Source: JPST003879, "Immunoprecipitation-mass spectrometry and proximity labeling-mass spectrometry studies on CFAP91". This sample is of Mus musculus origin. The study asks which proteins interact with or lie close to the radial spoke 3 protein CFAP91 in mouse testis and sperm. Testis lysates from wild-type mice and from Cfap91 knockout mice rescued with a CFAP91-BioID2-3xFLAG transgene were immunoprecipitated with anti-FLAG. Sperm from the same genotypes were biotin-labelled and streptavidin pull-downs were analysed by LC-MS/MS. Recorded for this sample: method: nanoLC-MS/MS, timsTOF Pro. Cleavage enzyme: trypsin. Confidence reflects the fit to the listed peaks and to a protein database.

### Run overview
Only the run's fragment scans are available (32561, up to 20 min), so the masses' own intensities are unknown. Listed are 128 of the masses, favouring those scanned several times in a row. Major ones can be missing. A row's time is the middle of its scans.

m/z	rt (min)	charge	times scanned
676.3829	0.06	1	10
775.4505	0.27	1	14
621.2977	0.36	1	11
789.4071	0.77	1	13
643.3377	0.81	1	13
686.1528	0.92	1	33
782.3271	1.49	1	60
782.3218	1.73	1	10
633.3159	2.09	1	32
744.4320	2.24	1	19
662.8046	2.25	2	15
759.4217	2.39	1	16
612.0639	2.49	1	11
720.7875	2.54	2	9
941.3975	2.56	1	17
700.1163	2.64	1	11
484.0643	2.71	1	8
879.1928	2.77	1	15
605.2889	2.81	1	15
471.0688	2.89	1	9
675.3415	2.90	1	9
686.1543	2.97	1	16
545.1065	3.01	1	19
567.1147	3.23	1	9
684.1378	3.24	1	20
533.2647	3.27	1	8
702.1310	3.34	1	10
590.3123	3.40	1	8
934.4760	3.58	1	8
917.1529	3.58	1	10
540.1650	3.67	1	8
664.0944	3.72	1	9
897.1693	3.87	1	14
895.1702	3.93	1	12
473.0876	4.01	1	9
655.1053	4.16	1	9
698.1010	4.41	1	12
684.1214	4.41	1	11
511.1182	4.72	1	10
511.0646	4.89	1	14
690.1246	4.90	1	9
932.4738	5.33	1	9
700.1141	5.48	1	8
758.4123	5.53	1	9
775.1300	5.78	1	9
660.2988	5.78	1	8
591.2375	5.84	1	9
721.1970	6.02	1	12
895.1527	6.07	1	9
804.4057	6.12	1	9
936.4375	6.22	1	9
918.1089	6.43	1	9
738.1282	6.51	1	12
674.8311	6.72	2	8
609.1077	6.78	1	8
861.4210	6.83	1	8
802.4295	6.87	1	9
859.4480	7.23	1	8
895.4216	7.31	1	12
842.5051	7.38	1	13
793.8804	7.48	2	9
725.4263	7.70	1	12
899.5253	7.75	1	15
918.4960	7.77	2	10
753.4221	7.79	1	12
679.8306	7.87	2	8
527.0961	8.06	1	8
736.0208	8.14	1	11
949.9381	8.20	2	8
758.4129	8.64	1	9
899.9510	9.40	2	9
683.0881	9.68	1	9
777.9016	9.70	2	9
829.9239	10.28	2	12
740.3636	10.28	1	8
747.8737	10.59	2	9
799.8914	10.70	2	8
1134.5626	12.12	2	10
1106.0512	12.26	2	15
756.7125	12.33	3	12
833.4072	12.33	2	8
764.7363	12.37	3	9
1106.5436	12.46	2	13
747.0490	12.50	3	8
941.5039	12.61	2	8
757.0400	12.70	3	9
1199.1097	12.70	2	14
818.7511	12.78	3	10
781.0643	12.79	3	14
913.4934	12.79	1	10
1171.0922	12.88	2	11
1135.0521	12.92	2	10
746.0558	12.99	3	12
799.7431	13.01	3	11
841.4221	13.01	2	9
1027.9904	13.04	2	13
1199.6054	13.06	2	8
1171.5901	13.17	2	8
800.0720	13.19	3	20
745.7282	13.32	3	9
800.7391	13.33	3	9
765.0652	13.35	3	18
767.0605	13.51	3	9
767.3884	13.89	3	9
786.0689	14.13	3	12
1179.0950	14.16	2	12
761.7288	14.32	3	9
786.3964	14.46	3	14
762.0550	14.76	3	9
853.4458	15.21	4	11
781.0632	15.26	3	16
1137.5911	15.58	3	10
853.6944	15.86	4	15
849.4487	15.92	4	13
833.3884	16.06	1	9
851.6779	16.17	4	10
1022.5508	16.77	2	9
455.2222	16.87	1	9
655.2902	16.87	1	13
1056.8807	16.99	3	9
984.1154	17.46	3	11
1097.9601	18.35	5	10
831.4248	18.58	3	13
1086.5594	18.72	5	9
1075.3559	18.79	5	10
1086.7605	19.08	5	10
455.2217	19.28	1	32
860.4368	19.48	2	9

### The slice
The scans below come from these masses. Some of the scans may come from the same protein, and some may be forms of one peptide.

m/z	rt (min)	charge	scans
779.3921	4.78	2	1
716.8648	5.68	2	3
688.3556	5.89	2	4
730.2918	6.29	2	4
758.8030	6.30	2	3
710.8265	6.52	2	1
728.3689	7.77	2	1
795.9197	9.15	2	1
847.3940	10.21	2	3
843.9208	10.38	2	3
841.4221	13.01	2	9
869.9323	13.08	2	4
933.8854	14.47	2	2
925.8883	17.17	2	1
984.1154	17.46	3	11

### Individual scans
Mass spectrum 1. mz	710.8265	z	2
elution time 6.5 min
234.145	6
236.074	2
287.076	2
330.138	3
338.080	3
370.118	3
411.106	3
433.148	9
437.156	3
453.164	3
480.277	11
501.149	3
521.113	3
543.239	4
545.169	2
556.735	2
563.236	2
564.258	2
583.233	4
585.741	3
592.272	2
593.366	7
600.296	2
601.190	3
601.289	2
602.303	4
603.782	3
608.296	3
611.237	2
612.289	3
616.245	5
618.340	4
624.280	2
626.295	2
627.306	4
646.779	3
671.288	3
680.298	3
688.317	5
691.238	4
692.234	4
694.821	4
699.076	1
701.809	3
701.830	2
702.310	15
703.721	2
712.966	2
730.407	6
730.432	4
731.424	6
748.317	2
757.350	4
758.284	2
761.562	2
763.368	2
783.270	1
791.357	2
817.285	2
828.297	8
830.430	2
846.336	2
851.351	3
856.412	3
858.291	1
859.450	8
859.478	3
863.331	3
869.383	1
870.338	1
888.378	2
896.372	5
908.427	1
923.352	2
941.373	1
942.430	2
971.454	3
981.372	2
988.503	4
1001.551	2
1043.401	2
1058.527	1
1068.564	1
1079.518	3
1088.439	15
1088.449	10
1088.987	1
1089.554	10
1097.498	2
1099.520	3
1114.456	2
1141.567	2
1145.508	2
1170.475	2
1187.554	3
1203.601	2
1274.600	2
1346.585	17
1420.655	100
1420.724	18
Peptide: [Carbamidomethyl]-C[Carbamidomethyl]NTEEHIFVSK (very likely, 90%)
Explained peaks:
y2	234.145
y4	480.277
y5	593.366
y6	730.432
y7	859.478
y8	988.503
y9	1089.554
y10	1203.601
y10++	602.303
b3	433.148
b5	691.238
b6	828.297
b7	941.373
b8	1088.449
b4-NH3	545.169
b7-H2O	923.352
b9-NH3	1170.475
b9-NH3++	585.741
precursor-H2O++	701.830
precursor-NH3++	702.310
precursor	1420.655

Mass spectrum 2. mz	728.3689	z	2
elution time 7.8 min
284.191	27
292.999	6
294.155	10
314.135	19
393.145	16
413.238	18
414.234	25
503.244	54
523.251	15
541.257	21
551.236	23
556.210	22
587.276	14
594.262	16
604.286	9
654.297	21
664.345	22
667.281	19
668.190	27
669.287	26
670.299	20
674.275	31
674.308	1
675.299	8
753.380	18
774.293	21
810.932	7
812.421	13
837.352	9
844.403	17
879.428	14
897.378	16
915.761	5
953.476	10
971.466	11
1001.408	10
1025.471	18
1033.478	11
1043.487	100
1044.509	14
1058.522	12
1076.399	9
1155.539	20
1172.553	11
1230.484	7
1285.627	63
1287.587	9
Peptide: [Carbamidomethyl]-IIEPNEVTPSGDK (very likely, 85%)
Explained peaks:
y5	503.244
y6	604.286
y10	1043.487
y11	1172.553
y12	1285.627
b3	413.238
b6	753.380
b8	953.476
y6-NH3	587.276
y10-H2O	1025.471
y11-NH3	1155.539
PNEVT internal	541.257

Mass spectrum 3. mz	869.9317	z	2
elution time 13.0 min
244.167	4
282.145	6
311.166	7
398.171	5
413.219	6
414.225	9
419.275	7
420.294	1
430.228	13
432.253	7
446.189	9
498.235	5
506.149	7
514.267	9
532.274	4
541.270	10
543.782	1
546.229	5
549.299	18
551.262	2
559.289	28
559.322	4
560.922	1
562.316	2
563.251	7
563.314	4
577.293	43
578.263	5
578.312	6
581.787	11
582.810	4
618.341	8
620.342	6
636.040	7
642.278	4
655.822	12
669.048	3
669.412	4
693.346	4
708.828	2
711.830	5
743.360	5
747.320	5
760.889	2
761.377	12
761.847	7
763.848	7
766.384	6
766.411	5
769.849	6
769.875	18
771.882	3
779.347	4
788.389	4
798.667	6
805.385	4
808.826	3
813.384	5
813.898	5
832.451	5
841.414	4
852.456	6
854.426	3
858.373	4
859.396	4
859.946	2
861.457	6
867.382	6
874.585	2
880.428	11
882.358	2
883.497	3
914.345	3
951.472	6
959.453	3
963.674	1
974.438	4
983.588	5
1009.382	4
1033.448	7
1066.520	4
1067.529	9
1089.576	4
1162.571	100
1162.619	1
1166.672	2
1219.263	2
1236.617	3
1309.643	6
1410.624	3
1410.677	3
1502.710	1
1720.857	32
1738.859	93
Peptide: LSQTFPNADFAE[Carbamidomethyl]ITK (likely, 65%)
Explained peaks:
y5	618.341
y7	880.428
y8	951.472
y10	1162.571
y10++	581.787
y11	1309.643
y12	1410.677
y13++	769.875
y14++	813.384
b4	430.228
b5	577.293
b7	788.389
b9	974.438
b3-H2O	311.166
b5-H2O	559.289
b8-H2O	841.414
a5	549.299
precursor	1738.859

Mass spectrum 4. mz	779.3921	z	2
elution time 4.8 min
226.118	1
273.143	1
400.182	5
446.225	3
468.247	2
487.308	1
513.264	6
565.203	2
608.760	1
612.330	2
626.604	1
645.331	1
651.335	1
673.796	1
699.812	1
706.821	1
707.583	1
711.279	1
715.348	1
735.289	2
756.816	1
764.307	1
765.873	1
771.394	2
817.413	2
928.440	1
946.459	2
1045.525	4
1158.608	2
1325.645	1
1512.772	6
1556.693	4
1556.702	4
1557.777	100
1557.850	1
Peptide: [Carbamidomethyl]-VNEIVETNRPDSK (long shot, 35%)
Explained peaks:
y4	446.225
y7	817.413
y8	946.459
y9	1045.525
y10	1158.608
b3	400.182
b4	513.264
b5	612.330
y8-H2O	928.440
precursor	1557.777

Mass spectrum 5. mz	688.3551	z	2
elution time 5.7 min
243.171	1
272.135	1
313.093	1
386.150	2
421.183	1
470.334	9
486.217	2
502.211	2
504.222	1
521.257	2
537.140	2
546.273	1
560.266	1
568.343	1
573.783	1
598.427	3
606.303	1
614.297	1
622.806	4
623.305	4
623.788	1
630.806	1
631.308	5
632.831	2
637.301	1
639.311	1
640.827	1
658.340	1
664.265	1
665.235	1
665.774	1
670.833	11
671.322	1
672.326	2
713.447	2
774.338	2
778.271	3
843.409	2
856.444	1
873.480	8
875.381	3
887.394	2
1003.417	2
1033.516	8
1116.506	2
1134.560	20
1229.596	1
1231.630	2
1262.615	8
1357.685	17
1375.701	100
Peptide: LQTC[Carbamidomethyl]C[Carbamidomethyl]DKPLLK (near certain, 99%)
Explained peaks:
y4	470.334
y5	598.427
y6	713.447
y7	873.480
y8	1033.516
y9	1134.560
y10	1262.615
b6	778.271
b8	1003.417
b8++	502.211
b9	1116.506
b10	1229.596
y2-NH3	243.171
y7-NH3	856.444
y10-H2O++	622.806
y10-NH3++	623.305
b10-H2O++	606.303
precursor	1375.701
TC[Carbamidomethyl]C[Carbamidomethyl]D internal	537.140

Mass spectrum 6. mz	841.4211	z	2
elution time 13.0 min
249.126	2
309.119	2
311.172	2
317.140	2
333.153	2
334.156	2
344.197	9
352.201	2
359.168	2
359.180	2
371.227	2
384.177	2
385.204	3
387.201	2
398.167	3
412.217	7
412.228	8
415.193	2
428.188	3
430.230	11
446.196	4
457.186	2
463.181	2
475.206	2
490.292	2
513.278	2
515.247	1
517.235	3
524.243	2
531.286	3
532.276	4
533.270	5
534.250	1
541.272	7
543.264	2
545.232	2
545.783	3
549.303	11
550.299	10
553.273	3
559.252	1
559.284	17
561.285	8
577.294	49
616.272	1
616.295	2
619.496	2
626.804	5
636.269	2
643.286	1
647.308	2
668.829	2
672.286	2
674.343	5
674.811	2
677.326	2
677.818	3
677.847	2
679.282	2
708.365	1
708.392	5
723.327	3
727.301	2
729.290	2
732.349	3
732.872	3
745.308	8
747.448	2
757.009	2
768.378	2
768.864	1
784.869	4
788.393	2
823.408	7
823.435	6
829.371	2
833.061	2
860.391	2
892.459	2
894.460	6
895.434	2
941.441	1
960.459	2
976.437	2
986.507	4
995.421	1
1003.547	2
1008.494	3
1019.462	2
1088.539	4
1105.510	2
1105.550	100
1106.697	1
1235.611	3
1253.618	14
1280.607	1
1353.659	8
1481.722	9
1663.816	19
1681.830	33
Peptide: LSQTFPNADFAEITK (near certain, 99%)
Explained peaks:
y4	490.292
y6	708.392
y7	823.408
y7++	412.217
y8	894.460
y9	1008.494
y10	1105.550
y10++	553.273
y11++	626.804
y12	1353.659
y12++	677.326
y13	1481.722
y14++	784.869
b4	430.230
b5	577.294
b6	674.343
b7	788.393
y10-NH3	1088.539
y11-NH3	1235.611
y12-NH3++	668.829
y13-H2O++	732.349
b3-H2O	311.172
b5-H2O	559.284
a5	549.303
precursor	1681.830
FPN internal	359.168
PNAD internal	398.167
DFAE internal	463.181
PNADF internal	545.232
PNADFA internal	616.272

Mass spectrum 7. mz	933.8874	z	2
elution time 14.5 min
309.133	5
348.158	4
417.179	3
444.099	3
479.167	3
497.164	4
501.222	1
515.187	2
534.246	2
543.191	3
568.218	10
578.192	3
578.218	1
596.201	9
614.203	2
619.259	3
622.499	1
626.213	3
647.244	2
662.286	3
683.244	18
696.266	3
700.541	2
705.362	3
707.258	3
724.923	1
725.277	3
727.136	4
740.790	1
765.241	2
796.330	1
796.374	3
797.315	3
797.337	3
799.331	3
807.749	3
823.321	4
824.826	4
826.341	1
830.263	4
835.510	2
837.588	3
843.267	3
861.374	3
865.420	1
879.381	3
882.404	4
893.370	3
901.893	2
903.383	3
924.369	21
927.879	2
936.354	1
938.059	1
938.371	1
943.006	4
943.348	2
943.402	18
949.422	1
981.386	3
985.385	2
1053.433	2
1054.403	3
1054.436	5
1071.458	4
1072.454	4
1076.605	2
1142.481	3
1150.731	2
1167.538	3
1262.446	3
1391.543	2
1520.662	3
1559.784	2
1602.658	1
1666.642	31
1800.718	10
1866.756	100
Peptide: TVM[Oxidation]DDFAQFLDTC[Carbamidomethyl]C[Carbamidomethyl]K (near certain, 99%)
Explained peaks:
y4	568.218
y5	683.244
y6	796.330
y7	943.402
y9	1142.481
y13	1666.642
b3	348.158
b5	578.218
b6	725.277
b8	924.369
y8-NH3	1054.436
y13-H2O++	824.826
b6-H2O	707.258
b9-H2O	1053.433
b9-NH3	1054.403
precursor	1866.756

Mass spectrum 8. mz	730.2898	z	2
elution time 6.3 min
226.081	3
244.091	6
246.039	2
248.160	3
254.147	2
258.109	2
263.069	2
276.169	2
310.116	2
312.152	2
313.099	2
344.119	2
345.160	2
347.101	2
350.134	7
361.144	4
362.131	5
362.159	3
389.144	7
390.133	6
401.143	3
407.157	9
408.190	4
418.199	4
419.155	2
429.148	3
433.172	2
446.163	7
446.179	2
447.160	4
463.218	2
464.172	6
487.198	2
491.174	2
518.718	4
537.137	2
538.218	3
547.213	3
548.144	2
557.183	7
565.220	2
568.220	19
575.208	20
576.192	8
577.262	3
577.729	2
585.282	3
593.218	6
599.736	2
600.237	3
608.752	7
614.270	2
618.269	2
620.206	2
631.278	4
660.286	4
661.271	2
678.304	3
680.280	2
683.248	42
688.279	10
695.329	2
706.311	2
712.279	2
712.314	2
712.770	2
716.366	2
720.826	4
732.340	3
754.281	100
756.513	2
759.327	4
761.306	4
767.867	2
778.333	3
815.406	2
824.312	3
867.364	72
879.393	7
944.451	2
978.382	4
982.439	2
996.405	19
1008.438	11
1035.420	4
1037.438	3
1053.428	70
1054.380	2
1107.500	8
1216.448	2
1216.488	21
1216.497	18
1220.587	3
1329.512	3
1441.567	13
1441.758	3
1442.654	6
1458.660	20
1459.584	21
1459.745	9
Peptide: ENYGELADC[Carbamidomethyl]C[Carbamidomethyl]TK (near certain, 99%)
Explained peaks:
y2	248.160
y3	408.190
y4	568.220
y5	683.248
y6	754.281
y7	867.364
y8	996.405
y9	1053.428
y10	1216.497
y10++	608.752
b2	244.091
b3	407.157
b4	464.172
b5	593.218
b6	706.311
y8-H2O	978.382
y9-H2O	1035.420
y10-H2O++	599.736
y10-NH3++	600.237
b2-H2O	226.081
b3-H2O	389.144
b3-NH3	390.133
b4-H2O	446.163
b5-H2O	575.208
b5-NH3	576.192
b7-H2O	759.327
a5	565.220
a6	678.304
precursor	1459.584
ADC[Carbamidomethyl] internal	347.101
YGE internal	350.134
YGEL internal	463.218
DC[Carbamidomethyl]C[Carbamidomethyl]T internal	537.137

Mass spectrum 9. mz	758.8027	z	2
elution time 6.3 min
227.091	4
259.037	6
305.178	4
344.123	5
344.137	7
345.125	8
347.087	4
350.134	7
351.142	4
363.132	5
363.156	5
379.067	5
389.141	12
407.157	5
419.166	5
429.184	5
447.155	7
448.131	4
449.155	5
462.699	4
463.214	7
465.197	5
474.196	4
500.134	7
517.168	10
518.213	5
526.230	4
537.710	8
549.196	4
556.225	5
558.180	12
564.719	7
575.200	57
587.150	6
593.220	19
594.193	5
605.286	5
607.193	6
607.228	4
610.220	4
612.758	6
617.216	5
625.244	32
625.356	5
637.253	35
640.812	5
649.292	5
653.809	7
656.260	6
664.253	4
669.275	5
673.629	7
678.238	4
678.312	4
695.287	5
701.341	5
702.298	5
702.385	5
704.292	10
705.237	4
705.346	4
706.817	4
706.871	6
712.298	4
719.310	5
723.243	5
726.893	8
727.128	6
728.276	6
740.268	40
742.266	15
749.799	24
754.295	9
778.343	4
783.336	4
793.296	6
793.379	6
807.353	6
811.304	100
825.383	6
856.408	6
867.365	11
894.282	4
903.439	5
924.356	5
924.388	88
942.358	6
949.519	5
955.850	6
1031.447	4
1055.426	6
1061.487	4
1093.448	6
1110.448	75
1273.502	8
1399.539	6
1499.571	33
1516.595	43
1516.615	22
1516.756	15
Peptide: unknown

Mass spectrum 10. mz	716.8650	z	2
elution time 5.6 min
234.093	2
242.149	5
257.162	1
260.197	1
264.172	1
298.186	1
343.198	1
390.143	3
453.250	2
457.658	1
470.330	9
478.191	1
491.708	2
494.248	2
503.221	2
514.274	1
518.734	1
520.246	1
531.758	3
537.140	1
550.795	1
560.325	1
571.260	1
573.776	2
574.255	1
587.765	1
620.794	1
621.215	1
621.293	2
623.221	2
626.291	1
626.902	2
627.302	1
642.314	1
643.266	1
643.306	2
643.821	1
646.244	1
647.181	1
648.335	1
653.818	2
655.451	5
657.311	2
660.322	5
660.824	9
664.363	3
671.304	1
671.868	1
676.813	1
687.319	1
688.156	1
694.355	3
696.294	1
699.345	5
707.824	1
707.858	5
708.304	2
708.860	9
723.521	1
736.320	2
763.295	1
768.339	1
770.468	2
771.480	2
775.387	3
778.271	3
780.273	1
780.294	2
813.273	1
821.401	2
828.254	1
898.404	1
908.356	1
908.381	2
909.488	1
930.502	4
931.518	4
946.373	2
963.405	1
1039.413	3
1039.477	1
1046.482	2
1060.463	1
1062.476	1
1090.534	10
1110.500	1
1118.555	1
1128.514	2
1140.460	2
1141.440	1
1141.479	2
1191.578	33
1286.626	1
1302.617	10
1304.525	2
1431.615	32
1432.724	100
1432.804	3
Against scan 5, the neutral mass is about 57.02 Da heavier. Shared peaks include scan 5's b6 and y4. Moved by the same mass: scan 5's b10 to 1286.626, y5 to 655.451, y6 to 770.468, y7 to 930.502, y8 to 1090.534.
Peptide: LQTC[Carbamidomethyl]C[Carbamidomethyl]DK[Carbamidomethyl]PLLK (very likely, 90%)
Explained peaks:
y2	260.197
y4	470.330
y5	655.451
y6	770.468
y7	930.502
y8	1090.534
y9	1191.578
y10++	660.322
b2	242.149
b3	343.198
b4	503.221
b6	778.271
b7	963.405
b8	1060.463
b10	1286.626
b10++	643.821
y10-NH3	1302.617
b5-NH3	646.244
b7-NH3	946.373
precursor-H2O++	707.858
precursor	1432.724
QTC[Carbamidomethyl] internal	390.143
TC[Carbamidomethyl]C[Carbamidomethyl]D internal	537.140

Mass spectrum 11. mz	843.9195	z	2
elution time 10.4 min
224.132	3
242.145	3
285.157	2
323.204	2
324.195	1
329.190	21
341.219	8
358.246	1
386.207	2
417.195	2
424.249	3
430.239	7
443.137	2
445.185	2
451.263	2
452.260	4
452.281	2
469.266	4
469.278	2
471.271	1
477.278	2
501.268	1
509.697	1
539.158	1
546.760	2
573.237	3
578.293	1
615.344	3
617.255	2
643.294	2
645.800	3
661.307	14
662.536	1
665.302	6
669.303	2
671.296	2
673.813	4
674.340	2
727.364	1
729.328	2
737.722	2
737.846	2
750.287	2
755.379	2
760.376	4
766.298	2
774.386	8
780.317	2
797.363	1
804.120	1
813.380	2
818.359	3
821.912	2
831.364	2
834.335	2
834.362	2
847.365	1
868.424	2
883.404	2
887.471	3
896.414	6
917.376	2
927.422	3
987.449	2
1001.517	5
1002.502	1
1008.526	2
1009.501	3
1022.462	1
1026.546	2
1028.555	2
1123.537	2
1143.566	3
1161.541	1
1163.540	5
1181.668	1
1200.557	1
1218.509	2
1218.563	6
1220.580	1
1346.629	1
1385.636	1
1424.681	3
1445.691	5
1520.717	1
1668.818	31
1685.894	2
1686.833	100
Peptide: QIVQGC[Carbamidomethyl]NILC[Carbamidomethyl]ATPGR (near certain, 99%)
Explained peaks:
y3	329.190
y4	430.239
y6	661.307
y7	774.386
y8	887.471
y9	1001.517
y9++	501.268
y10	1161.541
y11	1218.563
y12	1346.629
y12++	673.813
y13	1445.691
b3	341.219
b4	469.278
b9	1026.546
y6-H2O	643.294
y11-H2O	1200.557
y12-NH3++	665.302
b3-H2O	323.204
b3-NH3	324.195
b4-H2O	451.263
b6-NH3	669.303
b8-NH3	896.414
b9-H2O	1008.526
b9-NH3	1009.501
precursor	1686.833
VQG internal	285.157
VQGC[Carbamidomethyl] internal	445.185

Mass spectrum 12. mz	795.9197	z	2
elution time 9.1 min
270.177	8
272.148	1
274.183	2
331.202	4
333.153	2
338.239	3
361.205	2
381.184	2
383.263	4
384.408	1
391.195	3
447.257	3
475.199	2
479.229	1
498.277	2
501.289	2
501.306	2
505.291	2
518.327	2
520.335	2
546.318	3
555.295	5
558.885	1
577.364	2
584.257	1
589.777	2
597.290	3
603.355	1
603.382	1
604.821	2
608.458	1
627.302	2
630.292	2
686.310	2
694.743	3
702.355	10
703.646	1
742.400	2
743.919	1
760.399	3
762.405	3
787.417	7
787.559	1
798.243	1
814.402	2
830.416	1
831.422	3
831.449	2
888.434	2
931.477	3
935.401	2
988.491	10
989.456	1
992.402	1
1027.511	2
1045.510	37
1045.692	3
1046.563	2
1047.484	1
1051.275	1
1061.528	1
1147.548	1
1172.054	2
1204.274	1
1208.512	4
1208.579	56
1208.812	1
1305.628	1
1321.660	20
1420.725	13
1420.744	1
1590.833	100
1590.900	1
Peptide: AVVIYGGTQFGHSVR (near certain, 99%)
Explained peaks:
y2	274.183
y4	498.277
y5	555.295
y6	702.355
y7	830.416
y8	931.477
y9	988.491
y10	1045.510
y11	1208.579
y12	1321.660
y13	1420.725
y14++	760.399
b3	270.177
b4	383.263
b5	546.318
b6	603.355
y10-H2O	1027.511
a5	518.327
precursor-NH3++	787.417
precursor	1590.833
QFG internal	333.153
GHSV internal	381.184
IYGG internal	391.195

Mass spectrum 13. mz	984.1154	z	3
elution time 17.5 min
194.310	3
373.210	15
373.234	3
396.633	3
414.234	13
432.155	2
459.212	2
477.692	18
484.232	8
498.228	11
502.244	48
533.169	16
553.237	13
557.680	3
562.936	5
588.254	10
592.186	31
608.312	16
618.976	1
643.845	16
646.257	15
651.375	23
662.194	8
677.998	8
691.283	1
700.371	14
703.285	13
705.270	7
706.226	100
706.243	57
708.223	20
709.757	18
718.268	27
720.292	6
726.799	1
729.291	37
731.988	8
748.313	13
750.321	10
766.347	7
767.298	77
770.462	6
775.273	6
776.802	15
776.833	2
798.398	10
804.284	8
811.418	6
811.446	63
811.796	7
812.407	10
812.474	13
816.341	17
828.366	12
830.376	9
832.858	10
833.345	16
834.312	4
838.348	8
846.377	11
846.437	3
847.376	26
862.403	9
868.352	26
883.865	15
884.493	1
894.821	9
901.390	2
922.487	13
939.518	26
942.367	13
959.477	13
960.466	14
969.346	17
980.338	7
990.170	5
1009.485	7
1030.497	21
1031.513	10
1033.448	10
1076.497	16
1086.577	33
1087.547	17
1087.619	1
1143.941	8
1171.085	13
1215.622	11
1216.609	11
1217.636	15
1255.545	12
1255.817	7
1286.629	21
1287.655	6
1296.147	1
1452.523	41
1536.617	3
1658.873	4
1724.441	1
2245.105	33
Peptide: C[Carbamidomethyl]C[Carbamidomethyl]AEANPPAC[Carbamidomethyl]YGTVLAEFQPLVEEPK (very likely, 90%)
Explained peaks:
y3	373.210
y4	502.244
y7	811.446
y8	939.518
y9	1086.577
y10	1215.622
y10++	608.312
y12++	700.371
y20	2245.105
b5	592.186
b6	706.226
b13	1452.523
y4-H2O	484.232
y8-NH3	922.487
y21-H2O++	1171.085
C[Carbamidomethyl]AEA internal	432.155
PPAC[Carbamidomethyl]YG internal	646.257

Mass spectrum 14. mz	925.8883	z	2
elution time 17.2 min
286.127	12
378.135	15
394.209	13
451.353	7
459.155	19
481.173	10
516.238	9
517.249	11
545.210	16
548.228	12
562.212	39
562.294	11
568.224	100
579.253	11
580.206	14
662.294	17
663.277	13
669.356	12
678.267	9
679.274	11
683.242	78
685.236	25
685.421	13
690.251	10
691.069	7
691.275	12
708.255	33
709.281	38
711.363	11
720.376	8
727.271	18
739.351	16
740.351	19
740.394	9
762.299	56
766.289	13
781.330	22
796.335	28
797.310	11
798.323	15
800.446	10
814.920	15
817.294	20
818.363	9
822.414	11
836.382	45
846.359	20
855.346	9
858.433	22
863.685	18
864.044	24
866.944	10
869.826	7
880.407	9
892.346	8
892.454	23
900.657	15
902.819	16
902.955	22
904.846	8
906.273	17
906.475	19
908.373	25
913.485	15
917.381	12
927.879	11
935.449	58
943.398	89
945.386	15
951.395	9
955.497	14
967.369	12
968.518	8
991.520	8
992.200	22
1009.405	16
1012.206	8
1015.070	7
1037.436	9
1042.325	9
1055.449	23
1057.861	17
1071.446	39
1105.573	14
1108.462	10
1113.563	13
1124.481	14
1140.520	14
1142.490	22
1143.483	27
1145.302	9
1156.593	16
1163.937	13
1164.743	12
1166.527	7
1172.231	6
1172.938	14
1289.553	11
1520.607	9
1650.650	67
Against scan 7, this peptide measures about 16.00 Da lighter. Recurring here: that scan's y4, y5, y6, y7 and y9. Shifted by that mass: scan 7's b5 to 562.212, b6 to 709.281, b8 to 908.373, y13 to 1650.650.
Peptide: TVMDDFAQFLDTC[Carbamidomethyl]C[Carbamidomethyl]K (near certain, 99%)
Explained peaks:
y4	568.224
y5	683.242
y6	796.335
y7	943.398
y8	1071.446
y9	1142.490
y10	1289.553
y13	1650.650
b5	562.212
b6	709.281
b8	908.373
b9	1055.449
y9-H2O	1124.481
b6-H2O	691.275
b7-H2O	762.299
b9-H2O	1037.436
precursor-NH3++	917.381

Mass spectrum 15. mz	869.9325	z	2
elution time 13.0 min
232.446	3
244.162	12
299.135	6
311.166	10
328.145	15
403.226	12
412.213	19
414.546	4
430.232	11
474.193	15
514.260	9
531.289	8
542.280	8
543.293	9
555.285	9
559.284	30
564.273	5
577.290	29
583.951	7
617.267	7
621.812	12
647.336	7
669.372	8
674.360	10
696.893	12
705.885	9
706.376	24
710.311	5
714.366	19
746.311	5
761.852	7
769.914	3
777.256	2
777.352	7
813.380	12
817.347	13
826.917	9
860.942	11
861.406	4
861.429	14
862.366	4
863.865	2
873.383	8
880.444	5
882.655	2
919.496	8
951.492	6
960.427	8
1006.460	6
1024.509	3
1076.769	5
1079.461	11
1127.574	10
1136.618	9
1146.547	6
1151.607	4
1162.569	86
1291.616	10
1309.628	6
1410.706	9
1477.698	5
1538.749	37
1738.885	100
Peptide: LSQTFPNADFAE[Carbamidomethyl]ITK (long shot, 35%) or LSQTFPNAD[Carbamidomethyl]FAEITK (long shot, 35%)
Localization is not certain.
Explained peaks, assuming the first:
y7	880.444
y8	951.492
y10	1162.569
y11	1309.628
y12	1410.706
y13	1538.749
y14++	813.380
b4	430.232
b5	577.290
b6	674.360
y11-H2O	1291.616
b3-H2O	311.166
b4-H2O	412.213
b5-H2O	559.284
precursor-H2O++	860.942
precursor-NH3++	861.429

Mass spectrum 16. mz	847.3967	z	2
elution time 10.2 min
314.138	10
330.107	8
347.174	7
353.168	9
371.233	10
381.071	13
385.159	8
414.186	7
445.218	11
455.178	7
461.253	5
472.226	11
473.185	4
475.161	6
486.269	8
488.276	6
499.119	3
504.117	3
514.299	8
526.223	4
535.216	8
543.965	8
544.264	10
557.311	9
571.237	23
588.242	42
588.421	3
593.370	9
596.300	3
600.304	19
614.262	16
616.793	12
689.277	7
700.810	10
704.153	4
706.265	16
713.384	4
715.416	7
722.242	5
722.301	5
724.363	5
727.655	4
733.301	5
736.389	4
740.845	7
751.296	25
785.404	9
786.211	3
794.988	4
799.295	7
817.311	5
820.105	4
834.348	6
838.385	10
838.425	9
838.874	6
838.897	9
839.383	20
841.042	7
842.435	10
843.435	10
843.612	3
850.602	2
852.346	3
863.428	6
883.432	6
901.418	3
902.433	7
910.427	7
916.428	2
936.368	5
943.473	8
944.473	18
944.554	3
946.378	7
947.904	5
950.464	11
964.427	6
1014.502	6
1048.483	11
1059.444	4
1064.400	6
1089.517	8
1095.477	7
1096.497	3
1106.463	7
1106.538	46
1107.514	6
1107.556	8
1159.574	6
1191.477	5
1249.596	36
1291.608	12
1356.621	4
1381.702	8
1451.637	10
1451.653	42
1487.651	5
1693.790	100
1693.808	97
Peptide: EIC[Carbamidomethyl]NAYTELNDPVR (near certain, 99%)
Explained peaks:
y3	371.233
y4	486.269
y5	600.304
y6	713.384
y7	842.435
y8	943.473
y9	1106.538
y11	1291.608
y12	1451.653
b5	588.242
b6	751.296
b7	852.346
y9-NH3	1089.517
y10-H2O	1159.574
b3-H2O	385.159
b6-H2O	733.301
b7-H2O	834.348
b10-NH3	1191.477
precursor-H2O++	838.385
precursor-NH3++	838.874
y7 13C	843.435

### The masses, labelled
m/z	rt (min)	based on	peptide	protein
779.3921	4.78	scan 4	[Carbamidomethyl]-VNEIVETNRPDSK (only a guess)	Psmd6, if the peptide is right
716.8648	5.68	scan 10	LQTC[Carbamidomethyl]C[Carbamidomethyl]DK[Carbamidomethyl]PLLK	Alb
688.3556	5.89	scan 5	LQTC[Carbamidomethyl]C[Carbamidomethyl]DKPLLK	Alb
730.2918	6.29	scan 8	ENYGELADC[Carbamidomethyl]C[Carbamidomethyl]TK	Alb
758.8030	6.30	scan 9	unassigned	-
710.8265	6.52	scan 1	[Carbamidomethyl]-C[Carbamidomethyl]NTEEHIFVSK	Lamp1
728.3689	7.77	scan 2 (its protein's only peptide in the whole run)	[Carbamidomethyl]-IIEPNEVTPSGDK	Xpnpep1 (rests on one peptide)
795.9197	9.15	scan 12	AVVIYGGTQFGHSVR	Ddx4
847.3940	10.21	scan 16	EIC[Carbamidomethyl]NAYTELNDPVR	Kars1
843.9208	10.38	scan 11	QIVQGC[Carbamidomethyl]NILC[Carbamidomethyl]ATPGR	Ddx4
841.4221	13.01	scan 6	LSQTFPNADFAEITK	Alb
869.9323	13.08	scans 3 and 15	LSQTFPNADFAE[Carbamidomethyl]ITK (uncertain)	Alb, if the peptide is right
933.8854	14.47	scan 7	TVM[Oxidation]DDFAQFLDTC[Carbamidomethyl]C[Carbamidomethyl]K	Alb
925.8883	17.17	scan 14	TVMDDFAQFLDTC[Carbamidomethyl]C[Carbamidomethyl]K	Alb
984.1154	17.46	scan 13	C[Carbamidomethyl]C[Carbamidomethyl]AEANPPAC[Carbamidomethyl]YGTVLAEFQPLVEEPK	Alb

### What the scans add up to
- Scans 5, 6, 7, 8, 10, 13 and 14: 5 peptides of Albumin (Alb, P07724). These scans cover residues 106-117, 243-257, 299-309, 384-409 and 570-584 of its 608 residues. Scans 3 and 15 may belong here too.
- Scans 11 and 12: 2 peptides of ATP-dependent RNA helicase DDX4 (Ddx4, Q61496). These scans cover residues 369-398 of its 702 residues.